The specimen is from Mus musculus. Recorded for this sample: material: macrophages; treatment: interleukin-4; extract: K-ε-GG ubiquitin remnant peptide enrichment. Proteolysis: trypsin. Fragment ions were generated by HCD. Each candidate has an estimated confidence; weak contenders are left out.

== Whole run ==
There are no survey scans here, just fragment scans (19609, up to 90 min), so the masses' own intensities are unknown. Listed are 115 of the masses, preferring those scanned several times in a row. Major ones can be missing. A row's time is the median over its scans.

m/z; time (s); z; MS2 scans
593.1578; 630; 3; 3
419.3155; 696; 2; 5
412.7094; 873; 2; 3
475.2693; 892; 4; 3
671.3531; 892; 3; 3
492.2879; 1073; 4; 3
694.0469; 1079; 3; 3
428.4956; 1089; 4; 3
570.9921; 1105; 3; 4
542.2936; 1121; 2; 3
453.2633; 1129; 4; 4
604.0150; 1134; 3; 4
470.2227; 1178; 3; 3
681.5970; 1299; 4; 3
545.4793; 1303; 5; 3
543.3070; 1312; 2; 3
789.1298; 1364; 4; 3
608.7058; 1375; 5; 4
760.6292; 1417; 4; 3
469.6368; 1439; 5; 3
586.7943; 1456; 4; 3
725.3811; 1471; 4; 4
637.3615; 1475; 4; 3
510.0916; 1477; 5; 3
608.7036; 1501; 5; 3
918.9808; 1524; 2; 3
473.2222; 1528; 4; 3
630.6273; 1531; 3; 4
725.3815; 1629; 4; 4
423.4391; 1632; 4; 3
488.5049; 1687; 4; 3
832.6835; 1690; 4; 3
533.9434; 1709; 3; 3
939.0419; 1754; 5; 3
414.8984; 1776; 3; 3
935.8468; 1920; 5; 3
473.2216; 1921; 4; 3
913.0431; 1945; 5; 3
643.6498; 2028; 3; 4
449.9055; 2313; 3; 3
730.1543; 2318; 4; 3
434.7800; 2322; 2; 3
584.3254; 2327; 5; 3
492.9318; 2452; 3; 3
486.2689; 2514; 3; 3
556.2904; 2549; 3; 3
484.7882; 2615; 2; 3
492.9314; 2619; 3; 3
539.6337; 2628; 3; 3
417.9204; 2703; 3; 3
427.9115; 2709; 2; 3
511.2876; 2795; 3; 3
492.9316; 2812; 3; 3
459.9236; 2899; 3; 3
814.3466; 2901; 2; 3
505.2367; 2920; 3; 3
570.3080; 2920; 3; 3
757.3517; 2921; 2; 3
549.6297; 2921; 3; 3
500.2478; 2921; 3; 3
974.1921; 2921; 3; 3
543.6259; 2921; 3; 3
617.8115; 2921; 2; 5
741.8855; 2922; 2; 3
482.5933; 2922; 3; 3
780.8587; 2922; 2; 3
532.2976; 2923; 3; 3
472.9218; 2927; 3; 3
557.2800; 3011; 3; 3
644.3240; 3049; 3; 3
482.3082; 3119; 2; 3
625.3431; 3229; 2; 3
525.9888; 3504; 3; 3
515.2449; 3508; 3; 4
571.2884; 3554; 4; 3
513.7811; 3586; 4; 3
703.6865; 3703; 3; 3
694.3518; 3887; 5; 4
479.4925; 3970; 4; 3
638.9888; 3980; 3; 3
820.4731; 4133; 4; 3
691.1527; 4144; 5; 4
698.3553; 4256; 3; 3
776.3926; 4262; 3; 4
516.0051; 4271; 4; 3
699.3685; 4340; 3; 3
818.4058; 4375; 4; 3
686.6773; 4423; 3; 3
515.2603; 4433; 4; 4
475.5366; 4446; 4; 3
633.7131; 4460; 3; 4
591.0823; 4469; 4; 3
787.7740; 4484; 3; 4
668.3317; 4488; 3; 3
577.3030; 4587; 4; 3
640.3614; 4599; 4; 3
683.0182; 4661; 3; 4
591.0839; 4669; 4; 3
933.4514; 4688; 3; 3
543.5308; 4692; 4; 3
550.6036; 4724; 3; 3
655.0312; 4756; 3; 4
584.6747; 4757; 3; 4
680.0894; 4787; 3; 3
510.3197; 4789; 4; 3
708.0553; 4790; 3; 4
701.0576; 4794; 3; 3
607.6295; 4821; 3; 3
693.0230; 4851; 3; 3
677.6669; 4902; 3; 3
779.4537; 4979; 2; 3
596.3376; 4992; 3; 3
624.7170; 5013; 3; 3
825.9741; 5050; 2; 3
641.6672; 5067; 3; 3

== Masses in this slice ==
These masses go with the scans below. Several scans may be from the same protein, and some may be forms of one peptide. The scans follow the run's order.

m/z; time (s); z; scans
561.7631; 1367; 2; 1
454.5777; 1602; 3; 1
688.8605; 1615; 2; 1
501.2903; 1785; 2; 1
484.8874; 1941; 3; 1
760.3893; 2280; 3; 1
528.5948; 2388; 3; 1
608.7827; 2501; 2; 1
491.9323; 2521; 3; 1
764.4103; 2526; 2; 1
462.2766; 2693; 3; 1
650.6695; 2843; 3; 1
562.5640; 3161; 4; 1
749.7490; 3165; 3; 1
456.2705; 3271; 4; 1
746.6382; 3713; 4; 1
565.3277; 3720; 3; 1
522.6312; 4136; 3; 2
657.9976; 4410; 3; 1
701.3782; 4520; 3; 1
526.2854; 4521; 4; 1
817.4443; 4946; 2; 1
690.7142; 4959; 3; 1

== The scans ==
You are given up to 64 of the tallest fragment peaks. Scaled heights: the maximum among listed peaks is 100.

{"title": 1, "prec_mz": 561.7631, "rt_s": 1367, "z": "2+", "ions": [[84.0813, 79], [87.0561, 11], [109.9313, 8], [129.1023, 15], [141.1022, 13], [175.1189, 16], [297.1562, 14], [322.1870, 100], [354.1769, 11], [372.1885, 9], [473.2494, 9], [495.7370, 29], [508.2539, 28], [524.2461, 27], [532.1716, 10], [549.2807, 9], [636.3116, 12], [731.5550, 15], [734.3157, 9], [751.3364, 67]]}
Sequence: EK(gg)DQADFR
Confidence: 99%
Protein: Far upstream element (FUSE) binding protein 3 (Fubp3, Q3TIX6)
Ion assignments: 175.1189 is y1; 322.1870 is y2; 354.1769 is b2-H2O; 372.1885 is b2; 508.2539 is y4; 636.3116 is y5; 734.3157 is y6-NH3; 751.3364 is y6

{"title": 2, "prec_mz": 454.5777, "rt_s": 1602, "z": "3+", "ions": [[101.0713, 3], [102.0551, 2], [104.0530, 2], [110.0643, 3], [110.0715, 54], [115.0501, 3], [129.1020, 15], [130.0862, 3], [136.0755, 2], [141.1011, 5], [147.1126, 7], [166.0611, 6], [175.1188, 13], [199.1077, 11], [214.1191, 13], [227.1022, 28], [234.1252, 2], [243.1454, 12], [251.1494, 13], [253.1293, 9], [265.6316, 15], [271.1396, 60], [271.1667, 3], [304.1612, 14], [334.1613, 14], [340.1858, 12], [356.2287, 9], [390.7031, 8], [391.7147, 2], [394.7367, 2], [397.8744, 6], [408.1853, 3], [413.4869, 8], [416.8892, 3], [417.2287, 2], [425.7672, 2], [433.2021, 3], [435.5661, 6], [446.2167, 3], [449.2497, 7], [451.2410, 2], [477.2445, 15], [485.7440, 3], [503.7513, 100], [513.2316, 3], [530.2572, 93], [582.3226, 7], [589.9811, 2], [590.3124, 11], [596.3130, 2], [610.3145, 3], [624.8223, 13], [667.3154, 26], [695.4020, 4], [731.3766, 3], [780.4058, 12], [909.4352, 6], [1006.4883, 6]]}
Sequence: IK(gg)PEIHPEER
Confidence: 99%
Protein: Cold shock domain-containing protein E1 (Csde1, Q91W50)
Ion assignments: 102.0551 is immonium E; 110.0715 is immonium H; 175.1188 is y1; 199.1077 is int(PE-CO); 227.1022 is int(PE); 251.1494 is int(IH); 265.6316 is y4(2+); 304.1612 is y2; 334.1613 is y5(2+); 340.1858 is int(PEI); 356.2287 is b2; 390.7031 is y6(2+); 433.2021 is y3; 446.2167 is y7-H2O(2+); 477.2445 is int(PEIH); 503.7513 is y8(2+); 513.2316 is y4-NH3; 530.2572 is y4; 582.3226 is b4; 624.8223 is y9(2+); 667.3154 is y5; 695.4020 is b5; 780.4058 is y6; 909.4352 is y7; 1006.4883 is y8

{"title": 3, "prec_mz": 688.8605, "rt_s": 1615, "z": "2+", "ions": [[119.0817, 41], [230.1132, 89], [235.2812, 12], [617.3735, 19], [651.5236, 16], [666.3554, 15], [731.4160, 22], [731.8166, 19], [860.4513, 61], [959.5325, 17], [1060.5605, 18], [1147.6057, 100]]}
Sequence: TQSTVENLSK(gg)R
Confidence: 99%
Protein: Glycerol kinase (Gk, Q64516)
Ion assignments: 230.1132 is b2; 617.3735 is y4; 731.4160 is y5; 860.4513 is y6; 959.5325 is y7; 1147.6057 is y9

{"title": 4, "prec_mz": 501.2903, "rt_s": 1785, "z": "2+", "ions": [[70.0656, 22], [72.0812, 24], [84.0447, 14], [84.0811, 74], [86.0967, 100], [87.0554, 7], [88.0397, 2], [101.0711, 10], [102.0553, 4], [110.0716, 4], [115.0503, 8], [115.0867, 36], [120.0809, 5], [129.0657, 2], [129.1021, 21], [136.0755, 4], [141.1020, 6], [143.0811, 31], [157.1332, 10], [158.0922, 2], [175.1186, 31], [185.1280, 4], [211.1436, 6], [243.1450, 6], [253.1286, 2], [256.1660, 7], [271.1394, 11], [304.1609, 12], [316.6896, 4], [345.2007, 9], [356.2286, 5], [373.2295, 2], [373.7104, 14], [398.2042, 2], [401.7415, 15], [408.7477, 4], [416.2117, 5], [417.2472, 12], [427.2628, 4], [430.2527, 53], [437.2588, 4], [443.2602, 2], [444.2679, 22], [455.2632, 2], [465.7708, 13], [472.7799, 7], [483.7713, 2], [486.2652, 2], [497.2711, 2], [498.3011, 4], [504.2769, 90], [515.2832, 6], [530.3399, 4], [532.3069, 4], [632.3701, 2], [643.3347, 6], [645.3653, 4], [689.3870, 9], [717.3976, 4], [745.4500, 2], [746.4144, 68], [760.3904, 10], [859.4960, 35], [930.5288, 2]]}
Sequence: AALK(gg)SLER
Confidence: 99%
Protein: SH3 domain-binding protein 5 (Sh3bp5, Q9Z131)
Ion assignments: 84.0447 is immonium E-H2O; 86.0967 is immonium L/I; 102.0553 is immonium E; 115.0867 is a2; 143.0811 is b2; 157.1332 is int(AL-CO); 158.0922 is y1-NH3; 175.1186 is y1; 185.1280 is int(AL); 256.1660 is b3; 304.1609 is y2; 356.2286 is int(LK(gg)); 373.7104 is y5(2+); 417.2472 is y3; 427.2628 is int(ALK(gg)); 430.2527 is y6(2+); 443.2602 is int(LK(gg)S); 465.7708 is y7(2+); 486.2652 is y4-H2O; 498.3011 is b4; 504.2769 is y4; 746.4144 is y5; 859.4960 is y6; 930.5288 is y7

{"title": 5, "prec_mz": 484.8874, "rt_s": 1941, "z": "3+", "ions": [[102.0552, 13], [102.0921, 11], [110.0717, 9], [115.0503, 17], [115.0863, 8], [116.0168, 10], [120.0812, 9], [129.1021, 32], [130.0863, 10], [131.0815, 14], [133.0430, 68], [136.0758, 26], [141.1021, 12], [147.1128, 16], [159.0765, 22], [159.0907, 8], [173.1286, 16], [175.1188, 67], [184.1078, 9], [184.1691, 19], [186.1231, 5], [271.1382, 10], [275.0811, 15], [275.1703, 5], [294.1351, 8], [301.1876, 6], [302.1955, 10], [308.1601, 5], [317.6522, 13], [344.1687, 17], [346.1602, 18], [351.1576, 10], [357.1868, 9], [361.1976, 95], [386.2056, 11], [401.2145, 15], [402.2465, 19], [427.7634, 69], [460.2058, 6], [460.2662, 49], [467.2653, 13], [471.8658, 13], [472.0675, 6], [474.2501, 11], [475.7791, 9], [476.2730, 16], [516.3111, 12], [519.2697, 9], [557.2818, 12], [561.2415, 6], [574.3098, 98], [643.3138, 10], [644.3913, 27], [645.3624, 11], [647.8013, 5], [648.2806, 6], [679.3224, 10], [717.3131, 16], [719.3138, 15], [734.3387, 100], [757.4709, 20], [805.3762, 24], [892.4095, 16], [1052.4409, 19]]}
Sequence: TGK(gg)C(cam)SAC(cam)NVWR
Confidence: 99%
Protein: Cold shock domain-containing protein E1 (Csde1, Q91W50)
Ion assignments: 131.0815 is a2; 133.0430 is immonium C(cam); 159.0765 is b2; 159.0907 is immonium W; 175.1188 is y1; 275.0811 is int(C(cam)N); 344.1687 is y2-NH3; 351.1576 is b6-H2O(2+); 361.1976 is y2; 401.2145 is b3; 460.2662 is y3; 557.2818 is y4-NH3; 561.2415 is b4; 574.3098 is y4; 648.2806 is b5; 717.3131 is y5-NH3; 719.3138 is b6; 734.3387 is y5; 805.3762 is y6; 892.4095 is y7; 1052.4409 is y8

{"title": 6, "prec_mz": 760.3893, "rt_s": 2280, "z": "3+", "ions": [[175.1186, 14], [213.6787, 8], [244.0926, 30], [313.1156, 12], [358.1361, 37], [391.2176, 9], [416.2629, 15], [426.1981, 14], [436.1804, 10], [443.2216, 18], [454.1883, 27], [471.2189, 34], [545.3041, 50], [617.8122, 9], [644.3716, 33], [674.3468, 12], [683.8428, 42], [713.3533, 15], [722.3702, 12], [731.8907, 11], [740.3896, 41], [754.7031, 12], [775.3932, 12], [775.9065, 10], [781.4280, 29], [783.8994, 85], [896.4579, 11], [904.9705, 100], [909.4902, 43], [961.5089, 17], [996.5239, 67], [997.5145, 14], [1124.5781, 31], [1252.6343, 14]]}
Sequence: GGENIK(gg)SINQQSGAHVELQR
Confidence: 99%
Protein: Far upstream element (FUSE) binding protein 3 (Fubp3, Q3TIX6)
Ion assignments: 175.1186 is y1; 244.0926 is b3; 358.1361 is b4; 391.2176 is y6(2+); 416.2629 is y3; 443.2216 is a5; 454.1883 is b5-NH3; 471.2189 is b5; 545.3041 is y4; 617.8122 is y11-H2O(2+); 644.3716 is y5; 683.8428 is y12(2+); 713.3533 is b6; 722.3702 is y18(3+); 740.3896 is y13(2+); 754.7031 is p-NH3(3+); 775.3932 is y14-NH3(2+); 781.4280 is y6; 783.8994 is y14(2+); 896.4579 is b8-NH3; 904.9705 is y15(2+); 909.4902 is y8; 961.5089 is y16(2+); 996.5239 is y9; 1124.5781 is y10; 1252.6343 is y11

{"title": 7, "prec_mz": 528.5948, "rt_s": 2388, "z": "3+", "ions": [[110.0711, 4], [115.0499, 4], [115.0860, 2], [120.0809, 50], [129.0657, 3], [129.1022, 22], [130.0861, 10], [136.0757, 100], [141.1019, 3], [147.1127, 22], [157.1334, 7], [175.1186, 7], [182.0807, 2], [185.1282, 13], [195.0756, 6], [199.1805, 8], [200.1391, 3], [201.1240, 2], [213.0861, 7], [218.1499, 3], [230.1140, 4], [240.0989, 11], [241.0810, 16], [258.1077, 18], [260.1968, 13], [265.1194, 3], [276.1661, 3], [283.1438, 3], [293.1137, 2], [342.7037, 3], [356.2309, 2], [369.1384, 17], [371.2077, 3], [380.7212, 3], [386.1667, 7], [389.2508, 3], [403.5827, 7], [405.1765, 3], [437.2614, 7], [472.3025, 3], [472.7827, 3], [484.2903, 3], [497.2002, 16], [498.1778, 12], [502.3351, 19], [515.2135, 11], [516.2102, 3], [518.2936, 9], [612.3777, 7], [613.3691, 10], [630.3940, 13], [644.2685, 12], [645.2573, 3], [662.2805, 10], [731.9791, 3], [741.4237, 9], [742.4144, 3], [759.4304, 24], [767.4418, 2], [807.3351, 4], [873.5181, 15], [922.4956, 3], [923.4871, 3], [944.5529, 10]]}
Sequence: QEQEFYEQK(gg)IK
Confidence: 99%
Protein: E3 ubiquitin-protein ligase RNF216 (Rnf216, P58283)
Ion assignments: 120.0809 is immonium F; 129.1022 is y1-H2O; 130.0861 is y1-NH3; 136.0757 is immonium Y; 147.1127 is y1; 230.1140 is a2; 240.0989 is b2-H2O; 241.0810 is b2-NH3; 258.1077 is b2; 260.1968 is y2; 265.1194 is int(YE-CO); 293.1137 is int(YE); 356.2309 is int(K(gg)I); 369.1384 is b3-NH3; 386.1667 is b3; 405.1765 is int(QEF); 484.2903 is int(QK(gg)I); 497.2002 is b4-H2O; 498.1778 is b4-NH3; 502.3351 is y3; 515.2135 is b4; 613.3691 is y4-NH3; 630.3940 is y4; 644.2685 is b5-H2O; 645.2573 is b5-NH3; 662.2805 is b5; 741.4237 is y5-H2O; 742.4144 is y5-NH3; 759.4304 is y5; 807.3351 is b6-H2O; 922.4956 is y6

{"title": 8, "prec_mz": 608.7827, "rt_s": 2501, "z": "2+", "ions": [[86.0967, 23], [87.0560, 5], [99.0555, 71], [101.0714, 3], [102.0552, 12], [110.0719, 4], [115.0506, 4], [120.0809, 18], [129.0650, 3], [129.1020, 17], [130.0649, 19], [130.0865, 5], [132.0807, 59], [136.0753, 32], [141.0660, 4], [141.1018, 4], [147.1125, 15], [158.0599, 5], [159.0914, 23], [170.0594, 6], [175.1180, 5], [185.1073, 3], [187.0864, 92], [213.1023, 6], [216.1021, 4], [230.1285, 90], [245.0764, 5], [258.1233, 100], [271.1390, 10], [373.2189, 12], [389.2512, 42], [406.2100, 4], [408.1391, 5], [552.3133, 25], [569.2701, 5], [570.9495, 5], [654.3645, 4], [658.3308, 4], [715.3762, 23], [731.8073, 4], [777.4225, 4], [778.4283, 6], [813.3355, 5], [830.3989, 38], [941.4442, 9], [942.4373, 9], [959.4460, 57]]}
Sequence: AWEDYYK(gg)K
Confidence: 99%
Protein: Far upstream element (FUSE) binding protein 3 (Fubp3, Q3TIX6)
Ion assignments: 102.0552 is immonium E; 129.1020 is y1-H2O; 130.0865 is y1-NH3; 136.0753 is immonium Y; 147.1125 is y1; 159.0914 is immonium W; 230.1285 is a2; 245.0764 is int(ED); 258.1233 is b2; 389.2512 is y2; 406.2100 is int(YK(gg)); 408.1391 is int(EDY); 552.3133 is y3; 569.2701 is int(YYK(gg)); 715.3762 is y4; 830.3989 is y5; 959.4460 is y6

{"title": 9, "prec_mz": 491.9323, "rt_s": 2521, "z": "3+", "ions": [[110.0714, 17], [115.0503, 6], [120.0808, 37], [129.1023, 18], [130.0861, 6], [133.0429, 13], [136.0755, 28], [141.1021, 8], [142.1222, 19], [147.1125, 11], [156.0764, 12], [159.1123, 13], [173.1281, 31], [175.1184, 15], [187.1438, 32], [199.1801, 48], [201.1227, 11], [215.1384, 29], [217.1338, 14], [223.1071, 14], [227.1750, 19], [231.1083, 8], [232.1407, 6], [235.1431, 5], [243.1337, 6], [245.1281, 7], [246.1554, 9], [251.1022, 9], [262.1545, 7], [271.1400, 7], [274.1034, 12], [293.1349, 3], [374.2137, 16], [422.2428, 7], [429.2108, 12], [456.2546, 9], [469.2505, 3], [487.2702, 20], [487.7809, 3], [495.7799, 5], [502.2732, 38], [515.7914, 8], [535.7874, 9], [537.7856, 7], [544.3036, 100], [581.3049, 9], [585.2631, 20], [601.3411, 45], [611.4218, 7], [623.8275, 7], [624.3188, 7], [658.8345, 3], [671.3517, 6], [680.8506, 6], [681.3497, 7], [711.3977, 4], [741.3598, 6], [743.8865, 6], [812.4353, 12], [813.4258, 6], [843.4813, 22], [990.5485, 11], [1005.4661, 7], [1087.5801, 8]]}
Sequence: ITGDPFK(gg)VQQAR
Confidence: 99%
Protein: Far upstream element (FUSE) binding protein 3 (Fubp3, Q3TIX6)
Ion assignments: 120.0808 is immonium F; 175.1184 is y1; 187.1438 is a2; 215.1384 is b2; 217.1338 is int(PF-CO); 245.1281 is int(PF); 246.1554 is y2; 274.1034 is int(TGD); 374.2137 is y3; 422.2428 is y6(2+); 495.7799 is y7(2+); 502.2732 is y4; 535.7874 is y8-NH3(2+); 544.3036 is y8(2+); 601.3411 is y5; 680.8506 is y11(2+); 681.3497 is y11(2+) isotope; 843.4813 is y6; 990.5485 is y7

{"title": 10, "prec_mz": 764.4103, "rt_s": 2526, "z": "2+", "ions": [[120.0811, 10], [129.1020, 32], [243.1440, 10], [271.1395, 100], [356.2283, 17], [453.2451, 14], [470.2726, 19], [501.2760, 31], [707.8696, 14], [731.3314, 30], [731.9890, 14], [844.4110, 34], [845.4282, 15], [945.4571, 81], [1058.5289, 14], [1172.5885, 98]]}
Sequence: LK(gg)NITLDDASAPR
Confidence: 99%
Protein: Cold shock domain-containing protein E1 (Csde1, Q91W50)
Ion assignments: 356.2283 is b2; 453.2451 is b3-NH3; 470.2726 is b3; 501.2760 is y5; 707.8696 is y12(2+); 731.3314 is y7; 844.4110 is y8; 945.4571 is y9; 1058.5289 is y10; 1172.5885 is y11

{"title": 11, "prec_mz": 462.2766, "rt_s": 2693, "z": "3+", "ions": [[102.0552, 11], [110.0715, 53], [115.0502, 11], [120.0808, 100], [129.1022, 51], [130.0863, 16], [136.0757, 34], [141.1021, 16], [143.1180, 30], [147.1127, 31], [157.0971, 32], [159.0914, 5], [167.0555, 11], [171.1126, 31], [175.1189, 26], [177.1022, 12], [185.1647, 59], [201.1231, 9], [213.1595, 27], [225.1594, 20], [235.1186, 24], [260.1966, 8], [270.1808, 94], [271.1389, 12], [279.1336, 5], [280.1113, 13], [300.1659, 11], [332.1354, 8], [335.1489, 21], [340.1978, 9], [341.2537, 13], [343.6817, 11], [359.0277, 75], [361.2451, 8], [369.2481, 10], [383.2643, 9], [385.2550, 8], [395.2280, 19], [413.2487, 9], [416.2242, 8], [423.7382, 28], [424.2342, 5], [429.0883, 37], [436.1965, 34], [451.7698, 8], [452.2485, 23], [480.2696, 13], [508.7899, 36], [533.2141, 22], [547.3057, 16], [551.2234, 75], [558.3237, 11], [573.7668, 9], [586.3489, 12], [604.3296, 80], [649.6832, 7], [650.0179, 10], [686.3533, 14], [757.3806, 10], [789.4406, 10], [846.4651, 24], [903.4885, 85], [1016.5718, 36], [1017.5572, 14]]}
Sequence: VGLVIGK(gg)GGETIK
Confidence: 99%
Protein: Far upstream element (FUSE) binding protein 3 (Fubp3, Q3TIX6)
Ion assignments: 102.0552 is immonium E; 129.1022 is a2; 130.0863 is y1-NH3; 147.1127 is y1; 157.0971 is b2; 260.1966 is y2; 270.1808 is b3; 341.2537 is a4; 361.2451 is y3; 369.2481 is b4; 383.2643 is int(GLVI); 413.2487 is int(IGK(gg)); 423.7382 is y7(2+); 452.2485 is y8(2+); 508.7899 is y9(2+); 547.3057 is y5; 558.3237 is y10(2+); 604.3296 is y6; 846.4651 is y7; 903.4885 is y8; 1016.5718 is y9

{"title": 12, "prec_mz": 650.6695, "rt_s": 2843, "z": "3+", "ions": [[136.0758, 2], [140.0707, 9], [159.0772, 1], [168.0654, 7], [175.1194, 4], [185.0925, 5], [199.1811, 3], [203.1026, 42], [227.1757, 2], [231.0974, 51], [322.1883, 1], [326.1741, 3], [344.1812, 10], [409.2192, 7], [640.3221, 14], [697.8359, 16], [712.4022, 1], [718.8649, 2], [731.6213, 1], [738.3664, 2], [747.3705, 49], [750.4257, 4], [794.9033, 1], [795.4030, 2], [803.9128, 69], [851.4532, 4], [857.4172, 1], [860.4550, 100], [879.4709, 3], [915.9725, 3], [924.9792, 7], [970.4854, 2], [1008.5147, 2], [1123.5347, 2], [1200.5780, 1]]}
Sequence: TELLVDRDEEVK(gg)SFR
Confidence: 99%
Protein: Ethanolamine kinase 1 (Etnk1, Q9D4V0)
Ion assignments: 175.1194 is y1; 199.1811 is int(LL-CO); 203.1026 is a2; 227.1757 is int(LL); 231.0974 is b2; 322.1883 is y2; 326.1741 is b3-H2O; 344.1812 is b3; 409.2192 is y3; 640.3221 is y9(2+); 697.8359 is y10(2+); 738.3664 is y11-H2O(2+); 747.3705 is y11(2+); 750.4257 is y5; 794.9033 is y12-H2O(2+); 795.4030 is y12-NH3(2+); 803.9128 is y12(2+); 851.4532 is y13-H2O(2+); 860.4550 is y13(2+); 879.4709 is y6; 915.9725 is y14-H2O(2+); 924.9792 is y14(2+); 1008.5147 is y7; 1123.5347 is y8; 1200.5780 is b10

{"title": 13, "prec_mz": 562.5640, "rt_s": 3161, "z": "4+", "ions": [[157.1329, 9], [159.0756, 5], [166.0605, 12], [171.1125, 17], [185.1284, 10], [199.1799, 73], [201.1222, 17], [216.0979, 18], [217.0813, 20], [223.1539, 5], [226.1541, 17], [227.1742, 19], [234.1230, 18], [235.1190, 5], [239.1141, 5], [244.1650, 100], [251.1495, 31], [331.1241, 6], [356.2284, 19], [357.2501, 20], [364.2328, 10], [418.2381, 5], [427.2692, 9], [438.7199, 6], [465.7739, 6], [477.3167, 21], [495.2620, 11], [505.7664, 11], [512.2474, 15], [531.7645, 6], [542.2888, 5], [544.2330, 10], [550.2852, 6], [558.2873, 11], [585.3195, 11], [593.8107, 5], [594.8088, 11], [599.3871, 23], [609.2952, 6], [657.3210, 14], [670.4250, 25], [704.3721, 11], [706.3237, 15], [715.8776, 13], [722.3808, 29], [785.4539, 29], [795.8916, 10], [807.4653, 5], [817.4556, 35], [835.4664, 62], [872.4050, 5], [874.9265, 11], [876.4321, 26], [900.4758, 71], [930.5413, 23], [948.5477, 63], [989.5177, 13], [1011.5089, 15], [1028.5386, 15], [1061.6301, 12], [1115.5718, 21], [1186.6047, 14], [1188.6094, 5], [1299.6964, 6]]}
Sequence: LIIHPSSSLLASQDDAK(gg)LPK
Confidence: 99%
Protein: E3 ubiquitin-protein ligase RNF216 (Rnf216, P58283)
Ion assignments: 157.1329 is int(LA-CO); 159.0756 is int(AS); 185.1284 is int(LA); 199.1799 is a2; 201.1222 is int(SL); 216.0979 is int(SQ); 223.1539 is int(IH-CO); 226.1541 is y2-H2O; 227.1742 is b2; 235.1190 is int(HP); 244.1650 is y2; 251.1495 is int(IH); 331.1241 is int(SQD); 356.2284 is int(K(gg)L); 357.2501 is y3; 364.2328 is int(IIH); 418.2381 is b8(2+); 427.2692 is int(AK(gg)L); 465.7739 is b9-H2O(2+); 477.3167 is b4; 505.7664 is y8-H2O(2+); 542.2888 is int(DAK(gg)L); 544.2330 is int(DDAK(gg)); 558.2873 is y9(2+); 585.3195 is int(PSSSLL); 593.8107 is y10(2+); 599.3871 is y4; 670.4250 is y5; 785.4539 is y6; 817.4556 is b8-H2O; 835.4664 is b8; 900.4758 is y7; 930.5413 is b9-H2O; 948.5477 is b9; 1011.5089 is y8-NH3; 1028.5386 is y8; 1061.6301 is b10; 1115.5718 is y9; 1186.6047 is y10; 1299.6964 is y11

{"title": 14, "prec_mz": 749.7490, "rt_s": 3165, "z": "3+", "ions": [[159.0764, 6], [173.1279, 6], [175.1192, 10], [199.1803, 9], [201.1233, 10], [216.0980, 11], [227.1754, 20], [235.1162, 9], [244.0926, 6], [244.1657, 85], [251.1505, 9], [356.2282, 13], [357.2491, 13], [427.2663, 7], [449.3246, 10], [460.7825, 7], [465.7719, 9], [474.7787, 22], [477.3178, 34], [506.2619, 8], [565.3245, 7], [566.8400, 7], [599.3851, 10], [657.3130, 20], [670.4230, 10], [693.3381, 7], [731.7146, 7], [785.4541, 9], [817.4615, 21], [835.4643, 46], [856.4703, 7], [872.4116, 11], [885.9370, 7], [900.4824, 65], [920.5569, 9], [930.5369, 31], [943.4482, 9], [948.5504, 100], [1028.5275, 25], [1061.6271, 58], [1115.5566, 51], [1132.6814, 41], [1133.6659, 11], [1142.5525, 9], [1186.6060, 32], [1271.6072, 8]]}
Same neutral mass as scan 13, in a different charge state and at about the same time. Recurring here: that scan's y3, y4, y5, y6, y7, y8, y9 and y10.
Sequence: LIIHPSSSLLASQDDAK(gg)LPK
Confidence: 99%
Protein: E3 ubiquitin-protein ligase RNF216 (Rnf216, P58283)
Ion assignments: 159.0764 is int(AS); 173.1279 is int(SL-CO); 199.1803 is a2; 201.1233 is int(SL); 216.0980 is int(SQ); 227.1754 is b2; 244.0926 is int(QD); 244.1657 is y2; 251.1505 is int(IH); 356.2282 is int(K(gg)L); 357.2491 is y3; 427.2663 is int(AK(gg)L); 449.3246 is a4; 465.7719 is b9-H2O(2+); 474.7787 is b9(2+); 477.3178 is b4; 506.2619 is y8-NH3(2+); 566.8400 is b11(2+); 599.3851 is y4; 670.4230 is y5; 785.4541 is y6; 817.4615 is b8-H2O; 835.4643 is b8; 900.4824 is y7; 920.5569 is a9; 930.5369 is b9-H2O; 948.5504 is b9; 1028.5275 is y8; 1061.6271 is b10; 1115.5566 is y9; 1132.6814 is b11; 1186.6060 is y10

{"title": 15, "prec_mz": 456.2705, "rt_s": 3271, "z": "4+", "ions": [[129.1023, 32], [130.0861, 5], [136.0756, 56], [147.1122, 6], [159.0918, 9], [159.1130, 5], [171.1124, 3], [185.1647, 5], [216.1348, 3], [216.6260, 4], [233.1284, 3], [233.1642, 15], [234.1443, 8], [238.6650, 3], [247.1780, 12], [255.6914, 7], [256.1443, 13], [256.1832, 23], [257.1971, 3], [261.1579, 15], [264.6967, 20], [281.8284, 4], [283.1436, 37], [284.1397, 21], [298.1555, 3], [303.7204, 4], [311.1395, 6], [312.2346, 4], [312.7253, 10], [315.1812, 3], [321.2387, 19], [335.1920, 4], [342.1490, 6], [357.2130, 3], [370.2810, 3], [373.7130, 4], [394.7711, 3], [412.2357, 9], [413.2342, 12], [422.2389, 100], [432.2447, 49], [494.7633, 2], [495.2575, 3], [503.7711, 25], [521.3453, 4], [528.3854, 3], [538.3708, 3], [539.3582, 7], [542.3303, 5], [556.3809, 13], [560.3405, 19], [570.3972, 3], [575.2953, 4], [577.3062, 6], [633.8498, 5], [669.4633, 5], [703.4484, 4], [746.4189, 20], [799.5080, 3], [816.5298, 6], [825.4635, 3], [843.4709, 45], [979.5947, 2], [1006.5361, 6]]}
Sequence: KKLSVLFYPWKPTSK
Confidence: 99%
Protein: Beta-mannosidase (Manba, Q8K2I4)
Ion assignments: 129.1023 is b2(2+); 130.0861 is y1-NH3; 136.0756 is immonium Y; 147.1122 is y1; 159.0918 is y3-H2O(2+); 216.1348 is y2-H2O; 216.6260 is y4(2+); 233.1642 is int(LF-CO); 234.1443 is y2; 256.1443 is int(PW-CO); 257.1971 is b2; 261.1579 is int(LF); 281.8284 is y7(3+); 283.1436 is int(FY-CO); 284.1397 is int(PW); 311.1395 is int(FY); 315.1812 is int(WK); 335.1920 is y3; 370.2810 is b3; 373.7130 is y6(2+); 412.2357 is int(PWK); 413.2342 is y7-H2O(2+); 422.2389 is y7(2+); 432.2447 is y4; 494.7633 is y8-H2O(2+); 495.2575 is y8-NH3(2+); 503.7711 is y8(2+); 528.3854 is a5; 538.3708 is b5-H2O; 539.3582 is b5-NH3; 542.3303 is y5-H2O; 556.3809 is b5; 560.3405 is y5; 575.2953 is int(YPWK); 577.3062 is y9(2+); 633.8498 is y10(2+); 669.4633 is b6; 746.4189 is y6; 799.5080 is b7-NH3; 816.5298 is b7; 825.4635 is y7-H2O; 843.4709 is y7; 979.5947 is b8; 1006.5361 is y8

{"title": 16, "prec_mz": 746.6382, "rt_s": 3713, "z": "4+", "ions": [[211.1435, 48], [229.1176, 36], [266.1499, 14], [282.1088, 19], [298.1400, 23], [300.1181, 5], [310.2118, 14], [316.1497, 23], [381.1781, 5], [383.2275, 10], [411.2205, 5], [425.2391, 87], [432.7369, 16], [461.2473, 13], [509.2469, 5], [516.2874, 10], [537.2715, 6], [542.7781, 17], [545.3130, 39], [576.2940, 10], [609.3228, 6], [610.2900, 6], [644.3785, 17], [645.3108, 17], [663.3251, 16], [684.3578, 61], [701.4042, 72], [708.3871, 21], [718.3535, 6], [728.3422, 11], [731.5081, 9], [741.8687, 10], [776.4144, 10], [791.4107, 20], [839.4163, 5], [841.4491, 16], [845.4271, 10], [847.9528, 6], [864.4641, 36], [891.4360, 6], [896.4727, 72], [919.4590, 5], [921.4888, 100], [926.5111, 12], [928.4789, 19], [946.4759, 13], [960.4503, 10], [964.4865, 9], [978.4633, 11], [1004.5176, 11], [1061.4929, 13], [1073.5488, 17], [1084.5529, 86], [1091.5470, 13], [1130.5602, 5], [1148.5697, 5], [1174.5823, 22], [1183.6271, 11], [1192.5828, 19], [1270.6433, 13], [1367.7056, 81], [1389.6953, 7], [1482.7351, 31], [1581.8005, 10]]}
Sequence: IDSIPHLNNSTPLVDPSVYGYGVQK(gg)R
Confidence: 99%
Protein: Far upstream element (FUSE) binding protein 3 (Fubp3, Q3TIX6)
Ion assignments: 211.1435 is int(IP); 229.1176 is b2; 282.1088 is int(DPS-H2O); 298.1400 is b3-H2O; 300.1181 is int(DPS); 310.2118 is int(PLV); 316.1497 is b3; 411.2205 is b4-H2O; 425.2391 is int(PLVD); 432.7369 is y6(2+); 461.2473 is y7(2+); 537.2715 is b10-H2O(2+); 542.7781 is y8(2+); 545.3130 is y3; 609.3228 is int(PLVDPS); 644.3785 is y4; 684.3578 is y11(2+); 701.4042 is y5; 741.8687 is y12(2+); 791.4107 is y13(2+); 847.9528 is y14(2+); 864.4641 is y6; 896.4727 is y15(2+); 921.4888 is y7; 1004.5176 is b9; 1073.5488 is b10-H2O; 1084.5529 is y8; 1091.5470 is b10; 1174.5823 is b11-H2O; 1183.6271 is y9; 1192.5828 is b11; 1270.6433 is y10; 1367.7056 is y11; 1482.7351 is y12; 1581.8005 is y13

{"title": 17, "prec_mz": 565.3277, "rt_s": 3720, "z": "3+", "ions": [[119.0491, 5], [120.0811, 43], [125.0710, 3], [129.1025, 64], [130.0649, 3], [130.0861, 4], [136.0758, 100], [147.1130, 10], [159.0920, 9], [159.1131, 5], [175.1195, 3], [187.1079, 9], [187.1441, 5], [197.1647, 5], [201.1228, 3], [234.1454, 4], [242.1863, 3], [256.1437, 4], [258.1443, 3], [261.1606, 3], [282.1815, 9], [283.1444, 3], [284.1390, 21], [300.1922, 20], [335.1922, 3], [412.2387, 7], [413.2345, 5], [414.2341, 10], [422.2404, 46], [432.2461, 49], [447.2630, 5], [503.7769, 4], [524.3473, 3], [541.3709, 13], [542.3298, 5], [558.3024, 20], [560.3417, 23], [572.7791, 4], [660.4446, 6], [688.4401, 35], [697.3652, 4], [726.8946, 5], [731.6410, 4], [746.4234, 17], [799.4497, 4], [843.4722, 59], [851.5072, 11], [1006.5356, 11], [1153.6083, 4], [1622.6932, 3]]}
Against scan 15, this peptide measures about 128.09 Da lighter. Recurring here: scan 15's y3, y4, y5, y6, y7, y7(2+), y8 and y8(2+). Shifted by that mass: scan 15's b3 to 242.1863 (b2 here), b6 to 541.3709 (b5 here), b7 to 688.4401 (b6 here), b8 to 851.5072 (b7 here).
Sequence: KLSVLFYPWKPTSK
Confidence: 99%
Protein: Beta-mannosidase (Manba, Q8K2I4)
Ion assignments: 120.0811 is immonium F; 129.1025 is y1-H2O; 130.0861 is y1-NH3; 136.0758 is immonium Y; 147.1130 is y1; 159.0920 is y3-H2O(2+); 159.1131 is int(SV-CO); 187.1079 is int(SV); 201.1228 is int(LS); 234.1454 is y2; 242.1863 is b2; 256.1437 is int(PW-CO); 261.1606 is int(LF); 282.1815 is int(LSV-H2O); 284.1390 is int(PW); 300.1922 is int(LSV); 335.1922 is y3; 413.2345 is y7-H2O(2+); 414.2341 is y4-H2O; 422.2404 is y7(2+); 432.2461 is y4; 447.2630 is int(SVLF); 503.7769 is y8(2+); 524.3473 is b5-NH3; 541.3709 is b5; 542.3298 is y5-H2O; 560.3417 is y5; 660.4446 is a6; 688.4401 is b6; 697.3652 is int(PWKPTS); 726.8946 is y12(2+); 746.4234 is y6; 843.4722 is y7; 851.5072 is b7; 1006.5356 is y8; 1153.6083 is y9

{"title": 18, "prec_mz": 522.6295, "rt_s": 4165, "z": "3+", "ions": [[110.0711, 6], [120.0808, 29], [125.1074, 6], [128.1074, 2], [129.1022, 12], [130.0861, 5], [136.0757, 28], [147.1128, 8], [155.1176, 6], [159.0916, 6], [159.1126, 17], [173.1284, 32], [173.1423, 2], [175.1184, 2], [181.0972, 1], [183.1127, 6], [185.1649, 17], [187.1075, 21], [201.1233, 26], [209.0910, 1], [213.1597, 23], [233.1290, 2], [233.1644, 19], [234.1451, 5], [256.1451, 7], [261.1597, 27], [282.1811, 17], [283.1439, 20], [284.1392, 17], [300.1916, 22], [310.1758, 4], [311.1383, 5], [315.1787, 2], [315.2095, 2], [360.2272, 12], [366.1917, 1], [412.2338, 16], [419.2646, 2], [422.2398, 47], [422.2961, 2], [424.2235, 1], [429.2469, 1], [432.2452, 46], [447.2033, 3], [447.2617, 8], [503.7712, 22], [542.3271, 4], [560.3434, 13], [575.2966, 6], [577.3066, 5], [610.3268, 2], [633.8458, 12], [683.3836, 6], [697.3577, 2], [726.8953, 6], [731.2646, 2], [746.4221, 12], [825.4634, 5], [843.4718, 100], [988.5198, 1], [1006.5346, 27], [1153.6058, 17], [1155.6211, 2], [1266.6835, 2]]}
Against scan 17, this peptide measures about 128.09 Da lighter. Shared peaks include that scan's y2, y4, y6, y7, y7(2+), y8(2+), y9 and y12(2+). Moved by the same mass: that scan's b6 to 560.3434 (b5 here).
Sequence: LSVLFYPWKPTSK
Confidence: 99%
Protein: Beta-mannosidase (Manba, Q8K2I4)
Ion assignments: 120.0808 is immonium F; 129.1022 is y1-H2O; 130.0861 is y1-NH3; 136.0757 is immonium Y; 147.1128 is y1; 159.1126 is int(SV-CO); 173.1284 is a2; 183.1127 is b2-H2O; 185.1649 is int(VL-CO); 187.1075 is int(SV); 201.1233 is b2; 213.1597 is int(VL); 233.1644 is int(LF-CO); 234.1451 is y2; 256.1451 is int(PW-CO); 261.1597 is int(LF); 282.1811 is b3-H2O; 283.1439 is int(FY-CO); 284.1392 is int(PW); 300.1916 is b3; 311.1383 is int(FY); 315.1787 is int(WK); 360.2272 is int(VLF); 412.2338 is int(PWK); 422.2398 is y7(2+); 424.2235 is int(LFY); 432.2452 is y4; 447.2033 is int(YPW); 447.2617 is int(SVLF); 503.7712 is y8(2+); 560.3434 is b5; 575.2966 is int(YPWK); 577.3066 is y9(2+); 633.8458 is y10(2+); 683.3836 is y11(2+); 726.8953 is y12(2+); 746.4221 is y6; 825.4634 is y7-H2O; 843.4718 is y7; 988.5198 is b8-H2O; 1006.5346 is b8; 1153.6058 is y9; 1266.6835 is y10

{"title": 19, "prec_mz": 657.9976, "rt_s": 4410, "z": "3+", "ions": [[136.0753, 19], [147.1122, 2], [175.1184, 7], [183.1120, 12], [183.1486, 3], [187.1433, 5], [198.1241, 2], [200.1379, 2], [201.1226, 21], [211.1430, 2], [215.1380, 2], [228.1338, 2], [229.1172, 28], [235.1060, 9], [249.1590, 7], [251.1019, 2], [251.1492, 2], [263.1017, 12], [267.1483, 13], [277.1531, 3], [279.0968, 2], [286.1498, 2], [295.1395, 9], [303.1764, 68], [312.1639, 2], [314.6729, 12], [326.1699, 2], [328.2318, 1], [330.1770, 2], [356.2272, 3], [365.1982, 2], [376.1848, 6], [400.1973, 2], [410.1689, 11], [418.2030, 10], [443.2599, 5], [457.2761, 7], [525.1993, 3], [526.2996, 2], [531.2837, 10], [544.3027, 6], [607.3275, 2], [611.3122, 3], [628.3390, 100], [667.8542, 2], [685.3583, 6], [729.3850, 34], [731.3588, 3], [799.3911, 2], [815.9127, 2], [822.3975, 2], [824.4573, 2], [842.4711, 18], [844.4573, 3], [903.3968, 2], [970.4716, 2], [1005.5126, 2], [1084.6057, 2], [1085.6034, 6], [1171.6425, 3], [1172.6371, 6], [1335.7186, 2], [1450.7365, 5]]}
Sequence: IDFFDYSK(gg)LTPLDQR
Confidence: 99%
Protein: E3 ubiquitin-protein ligase RNF216 (Rnf216, P58283)
Ion assignments: 136.0753 is immonium Y; 175.1184 is y1; 183.1486 is int(PL-CO); 187.1433 is int(LT-CO); 201.1226 is a2; 211.1430 is int(PL); 215.1380 is int(LT); 229.1172 is b2; 235.1060 is int(DF-CO); 251.1019 is int(YS); 263.1017 is int(DF); 279.0968 is int(DY); 286.1498 is y2-NH3; 303.1764 is y2; 312.1639 is int(SK(gg)-H2O); 314.6729 is y5(2+); 326.1699 is int(PLD); 328.2318 is int(K(gg)L-CO); 330.1770 is int(SK(gg)); 356.2272 is int(K(gg)L); 365.1982 is y6(2+); 376.1848 is b3; 410.1689 is int(DFF); 418.2030 is y3; 443.2599 is int(SK(gg)L); 457.2761 is int(K(gg)LT); 525.1993 is int(DFFD); 531.2837 is y4; 544.3027 is int(SK(gg)LT); 611.3122 is y5-NH3; 628.3390 is y5; 667.8542 is y10(2+); 729.3850 is y6; 824.4573 is y7-H2O; 842.4711 is y7; 1084.6057 is y8; 1171.6425 is y9

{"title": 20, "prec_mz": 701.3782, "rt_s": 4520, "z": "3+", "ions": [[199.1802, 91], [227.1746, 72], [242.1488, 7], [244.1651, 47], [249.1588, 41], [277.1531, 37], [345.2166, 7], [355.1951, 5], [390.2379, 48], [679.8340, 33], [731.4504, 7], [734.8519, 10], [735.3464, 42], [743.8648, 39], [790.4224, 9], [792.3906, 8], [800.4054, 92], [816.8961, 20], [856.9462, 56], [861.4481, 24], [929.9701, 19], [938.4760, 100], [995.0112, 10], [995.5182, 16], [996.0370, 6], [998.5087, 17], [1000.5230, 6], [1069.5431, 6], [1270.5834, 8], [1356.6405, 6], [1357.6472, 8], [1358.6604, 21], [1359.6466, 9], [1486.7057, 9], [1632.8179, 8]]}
Sequence: ILYLIQAW(diox)AHAFRNEPK
Confidence: 90%
Protein: Hepatocyte growth factor-regulated tyrosine kinase substrate (Hgs, Q99LI8)
Ion assignments: 199.1802 is a2; 227.1746 is b2; 242.1488 is int(IQ); 244.1651 is y2; 249.1588 is int(LY-CO); 277.1531 is int(LY); 355.1951 is y3-H2O; 390.2379 is b3; 679.8340 is y11(2+); 734.8519 is y12-H2O(2+); 735.3464 is y12-NH3(2+); 743.8648 is y12(2+); 790.4224 is y6; 800.4054 is y13(2+); 856.9462 is y14(2+); 861.4481 is y7; 929.9701 is b15(2+); 938.4760 is y15(2+); 995.0112 is y16(2+); 995.5182 is y16(2+) isotope; 998.5087 is y8; 1069.5431 is y9; 1270.5834 is y10-NH3; 1358.6604 is y11; 1486.7057 is y12

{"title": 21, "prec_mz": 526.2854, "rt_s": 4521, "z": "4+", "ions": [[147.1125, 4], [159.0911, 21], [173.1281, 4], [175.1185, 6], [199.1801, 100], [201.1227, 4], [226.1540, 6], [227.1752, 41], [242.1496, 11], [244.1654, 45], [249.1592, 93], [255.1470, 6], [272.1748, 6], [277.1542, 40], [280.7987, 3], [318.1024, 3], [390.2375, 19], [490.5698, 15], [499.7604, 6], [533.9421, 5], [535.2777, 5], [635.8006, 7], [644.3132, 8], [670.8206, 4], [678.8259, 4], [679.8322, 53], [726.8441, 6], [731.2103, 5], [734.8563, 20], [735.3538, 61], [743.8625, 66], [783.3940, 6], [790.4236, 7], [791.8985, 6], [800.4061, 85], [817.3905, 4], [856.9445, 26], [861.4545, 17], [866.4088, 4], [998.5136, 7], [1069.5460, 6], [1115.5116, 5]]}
Same neutral mass as scan 20, in a different charge state and at about the same time. Shared peaks include scan 20's y6, y7, y8, y9, y11(2+), y12(2+), y13(2+) and y14(2+).
Sequence: ILYLIQAW(diox)AHAFRNEPK
Confidence: 90%
Protein: Hepatocyte growth factor-regulated tyrosine kinase substrate (Hgs, Q99LI8)
Ion assignments: 147.1125 is y1; 159.0911 is immonium W; 199.1801 is a2; 226.1540 is y2-H2O; 227.1752 is b2; 242.1496 is int(IQ); 244.1654 is y2; 249.1592 is int(LY-CO); 277.1542 is int(LY); 390.2375 is b3; 499.7604 is y8(2+); 533.9421 is y13(3+); 535.2777 is y9(2+); 635.8006 is y10-NH3(2+); 644.3132 is y10(2+); 670.8206 is y11-H2O(2+); 679.8322 is y11(2+); 734.8563 is y12-H2O(2+); 735.3538 is y12-NH3(2+); 743.8625 is y12(2+); 790.4236 is y6; 800.4061 is y13(2+); 856.9445 is y14(2+); 861.4545 is y7; 998.5136 is y8; 1069.5460 is y9

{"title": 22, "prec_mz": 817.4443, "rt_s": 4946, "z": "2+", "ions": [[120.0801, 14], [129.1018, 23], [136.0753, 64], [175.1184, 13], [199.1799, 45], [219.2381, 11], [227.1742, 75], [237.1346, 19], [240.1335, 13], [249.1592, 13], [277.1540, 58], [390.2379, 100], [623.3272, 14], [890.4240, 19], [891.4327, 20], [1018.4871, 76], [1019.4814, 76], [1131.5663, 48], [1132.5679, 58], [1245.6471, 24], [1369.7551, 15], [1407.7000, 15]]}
Relative to scan 20, the neutral mass is about 468.24 Da lighter. Shared peaks include that scan's b2 and b3. Shifted by that mass: that scan's y11 to 890.4240 (y7 here), y12 to 1018.4871 (y8 here).
Sequence: ILYLIQAW(diox)AHAFR
Confidence: 80%
Could also be: other, 20%
Protein: Hepatocyte growth factor-regulated tyrosine kinase substrate (Hgs, Q99LI8), if the peptide is right
Ion assignments: 120.0801 is immonium F; 136.0753 is immonium Y; 175.1184 is y1; 199.1799 is a2; 227.1742 is b2; 249.1592 is int(LY-CO); 277.1540 is int(LY); 390.2379 is b3; 890.4240 is y7; 891.4327 is y7 isotope; 1018.4871 is y8; 1019.4814 is y8 isotope; 1131.5663 is y9; 1132.5679 is y9 isotope; 1407.7000 is y11

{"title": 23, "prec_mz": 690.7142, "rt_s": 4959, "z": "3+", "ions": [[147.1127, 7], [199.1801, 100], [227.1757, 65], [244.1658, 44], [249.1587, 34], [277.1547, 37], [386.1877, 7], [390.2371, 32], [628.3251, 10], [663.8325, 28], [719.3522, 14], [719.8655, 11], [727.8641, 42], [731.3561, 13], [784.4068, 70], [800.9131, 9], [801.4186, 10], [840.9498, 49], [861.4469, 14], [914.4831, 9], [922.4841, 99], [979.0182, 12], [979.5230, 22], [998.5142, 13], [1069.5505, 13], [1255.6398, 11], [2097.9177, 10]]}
Compared with scan 21, this peptide measures about 31.99 Da lighter. Recurring here: that scan's b2, b3, y1, y2, y7, y8 and y9. Shifted by that mass, divided by the ion's charge: that scan's y10(2+) to 628.3251, y11(2+) to 663.8325, y12(2+) to 727.8641, y13(2+) to 784.4068, y14(2+) to 840.9498.
Sequence: ILYLIQAWAHAFRNEPK
Confidence: 99%
Protein: Hepatocyte growth factor-regulated tyrosine kinase substrate (Hgs, Q99LI8)
Ion assignments: 147.1127 is y1; 199.1801 is a2; 227.1757 is b2; 244.1658 is y2; 249.1587 is int(LY-CO); 277.1547 is int(LY); 390.2371 is b3; 628.3251 is y10(2+); 663.8325 is y11(2+); 719.3522 is y12-NH3(2+); 727.8641 is y12(2+); 784.4068 is y13(2+); 840.9498 is y14(2+); 861.4469 is y7; 922.4841 is y15(2+); 979.0182 is y16(2+); 979.5230 is y16(2+) isotope; 998.5142 is y8; 1069.5505 is y9; 1255.6398 is y10

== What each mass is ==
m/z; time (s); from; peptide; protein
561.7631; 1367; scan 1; EK(gg)DQADFR; Fubp3
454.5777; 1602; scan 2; IK(gg)PEIHPEER; Csde1
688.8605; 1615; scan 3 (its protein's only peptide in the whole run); TQSTVENLSK(gg)R; Gk (rests on one peptide)
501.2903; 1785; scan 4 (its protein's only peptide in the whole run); AALK(gg)SLER; Sh3bp5 (rests on one peptide)
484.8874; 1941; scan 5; TGK(gg)C(cam)SAC(cam)NVWR; Csde1
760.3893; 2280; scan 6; GGENIK(gg)SINQQSGAHVELQR; Fubp3
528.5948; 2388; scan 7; QEQEFYEQK(gg)IK; Rnf216
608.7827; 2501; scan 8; AWEDYYK(gg)K; Fubp3
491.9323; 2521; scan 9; ITGDPFK(gg)VQQAR; Fubp3
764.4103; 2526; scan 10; LK(gg)NITLDDASAPR; Csde1
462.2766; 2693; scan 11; VGLVIGK(gg)GGETIK; Fubp3
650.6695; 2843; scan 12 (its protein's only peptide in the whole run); TELLVDRDEEVK(gg)SFR; Etnk1 (rests on one peptide)
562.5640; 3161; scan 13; LIIHPSSSLLASQDDAK(gg)LPK; Rnf216
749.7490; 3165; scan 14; LIIHPSSSLLASQDDAK(gg)LPK; Rnf216
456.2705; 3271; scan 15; KKLSVLFYPWKPTSK; Manba
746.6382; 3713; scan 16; IDSIPHLNNSTPLVDPSVYGYGVQK(gg)R; Fubp3
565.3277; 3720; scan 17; KLSVLFYPWKPTSK; Manba
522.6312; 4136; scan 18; LSVLFYPWKPTSK; Manba
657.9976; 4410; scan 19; IDFFDYSK(gg)LTPLDQR; Rnf216
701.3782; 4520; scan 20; ILYLIQAW(diox)AHAFRNEPK; Hgs
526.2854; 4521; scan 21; ILYLIQAW(diox)AHAFRNEPK; Hgs
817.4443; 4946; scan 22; ILYLIQAW(diox)AHAFR (uncertain); Hgs, if the peptide is right
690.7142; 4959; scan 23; ILYLIQAWAHAFRNEPK; Hgs

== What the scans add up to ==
- Scans 1, 6, 8, 9, 11 and 16: 6 peptides of Far upstream element (FUSE) binding protein 3 (Fubp3, Q3TIX6). These scans cover residues 33-58, 174-186, 214-225, 234-241, 373-392 and 516-523 of its 575 residues.
- Scans 2, 5 and 10: 3 peptides of Cold shock domain-containing protein E1 (Csde1, Q91W50). These scans cover residues 90-99, 727-737 and 757-769 of its 798 residues.
- Scans 7, 13, 14 and 19: 3 peptides of E3 ubiquitin-protein ligase RNF216 (Rnf216, P58283). These scans cover residues 323-357 and 465-475 of its 853 residues.
- Scans 15, 17 and 18: 3 peptides of Beta-mannosidase (Manba, Q8K2I4). These scans cover residues 849-863 of its 879 residues.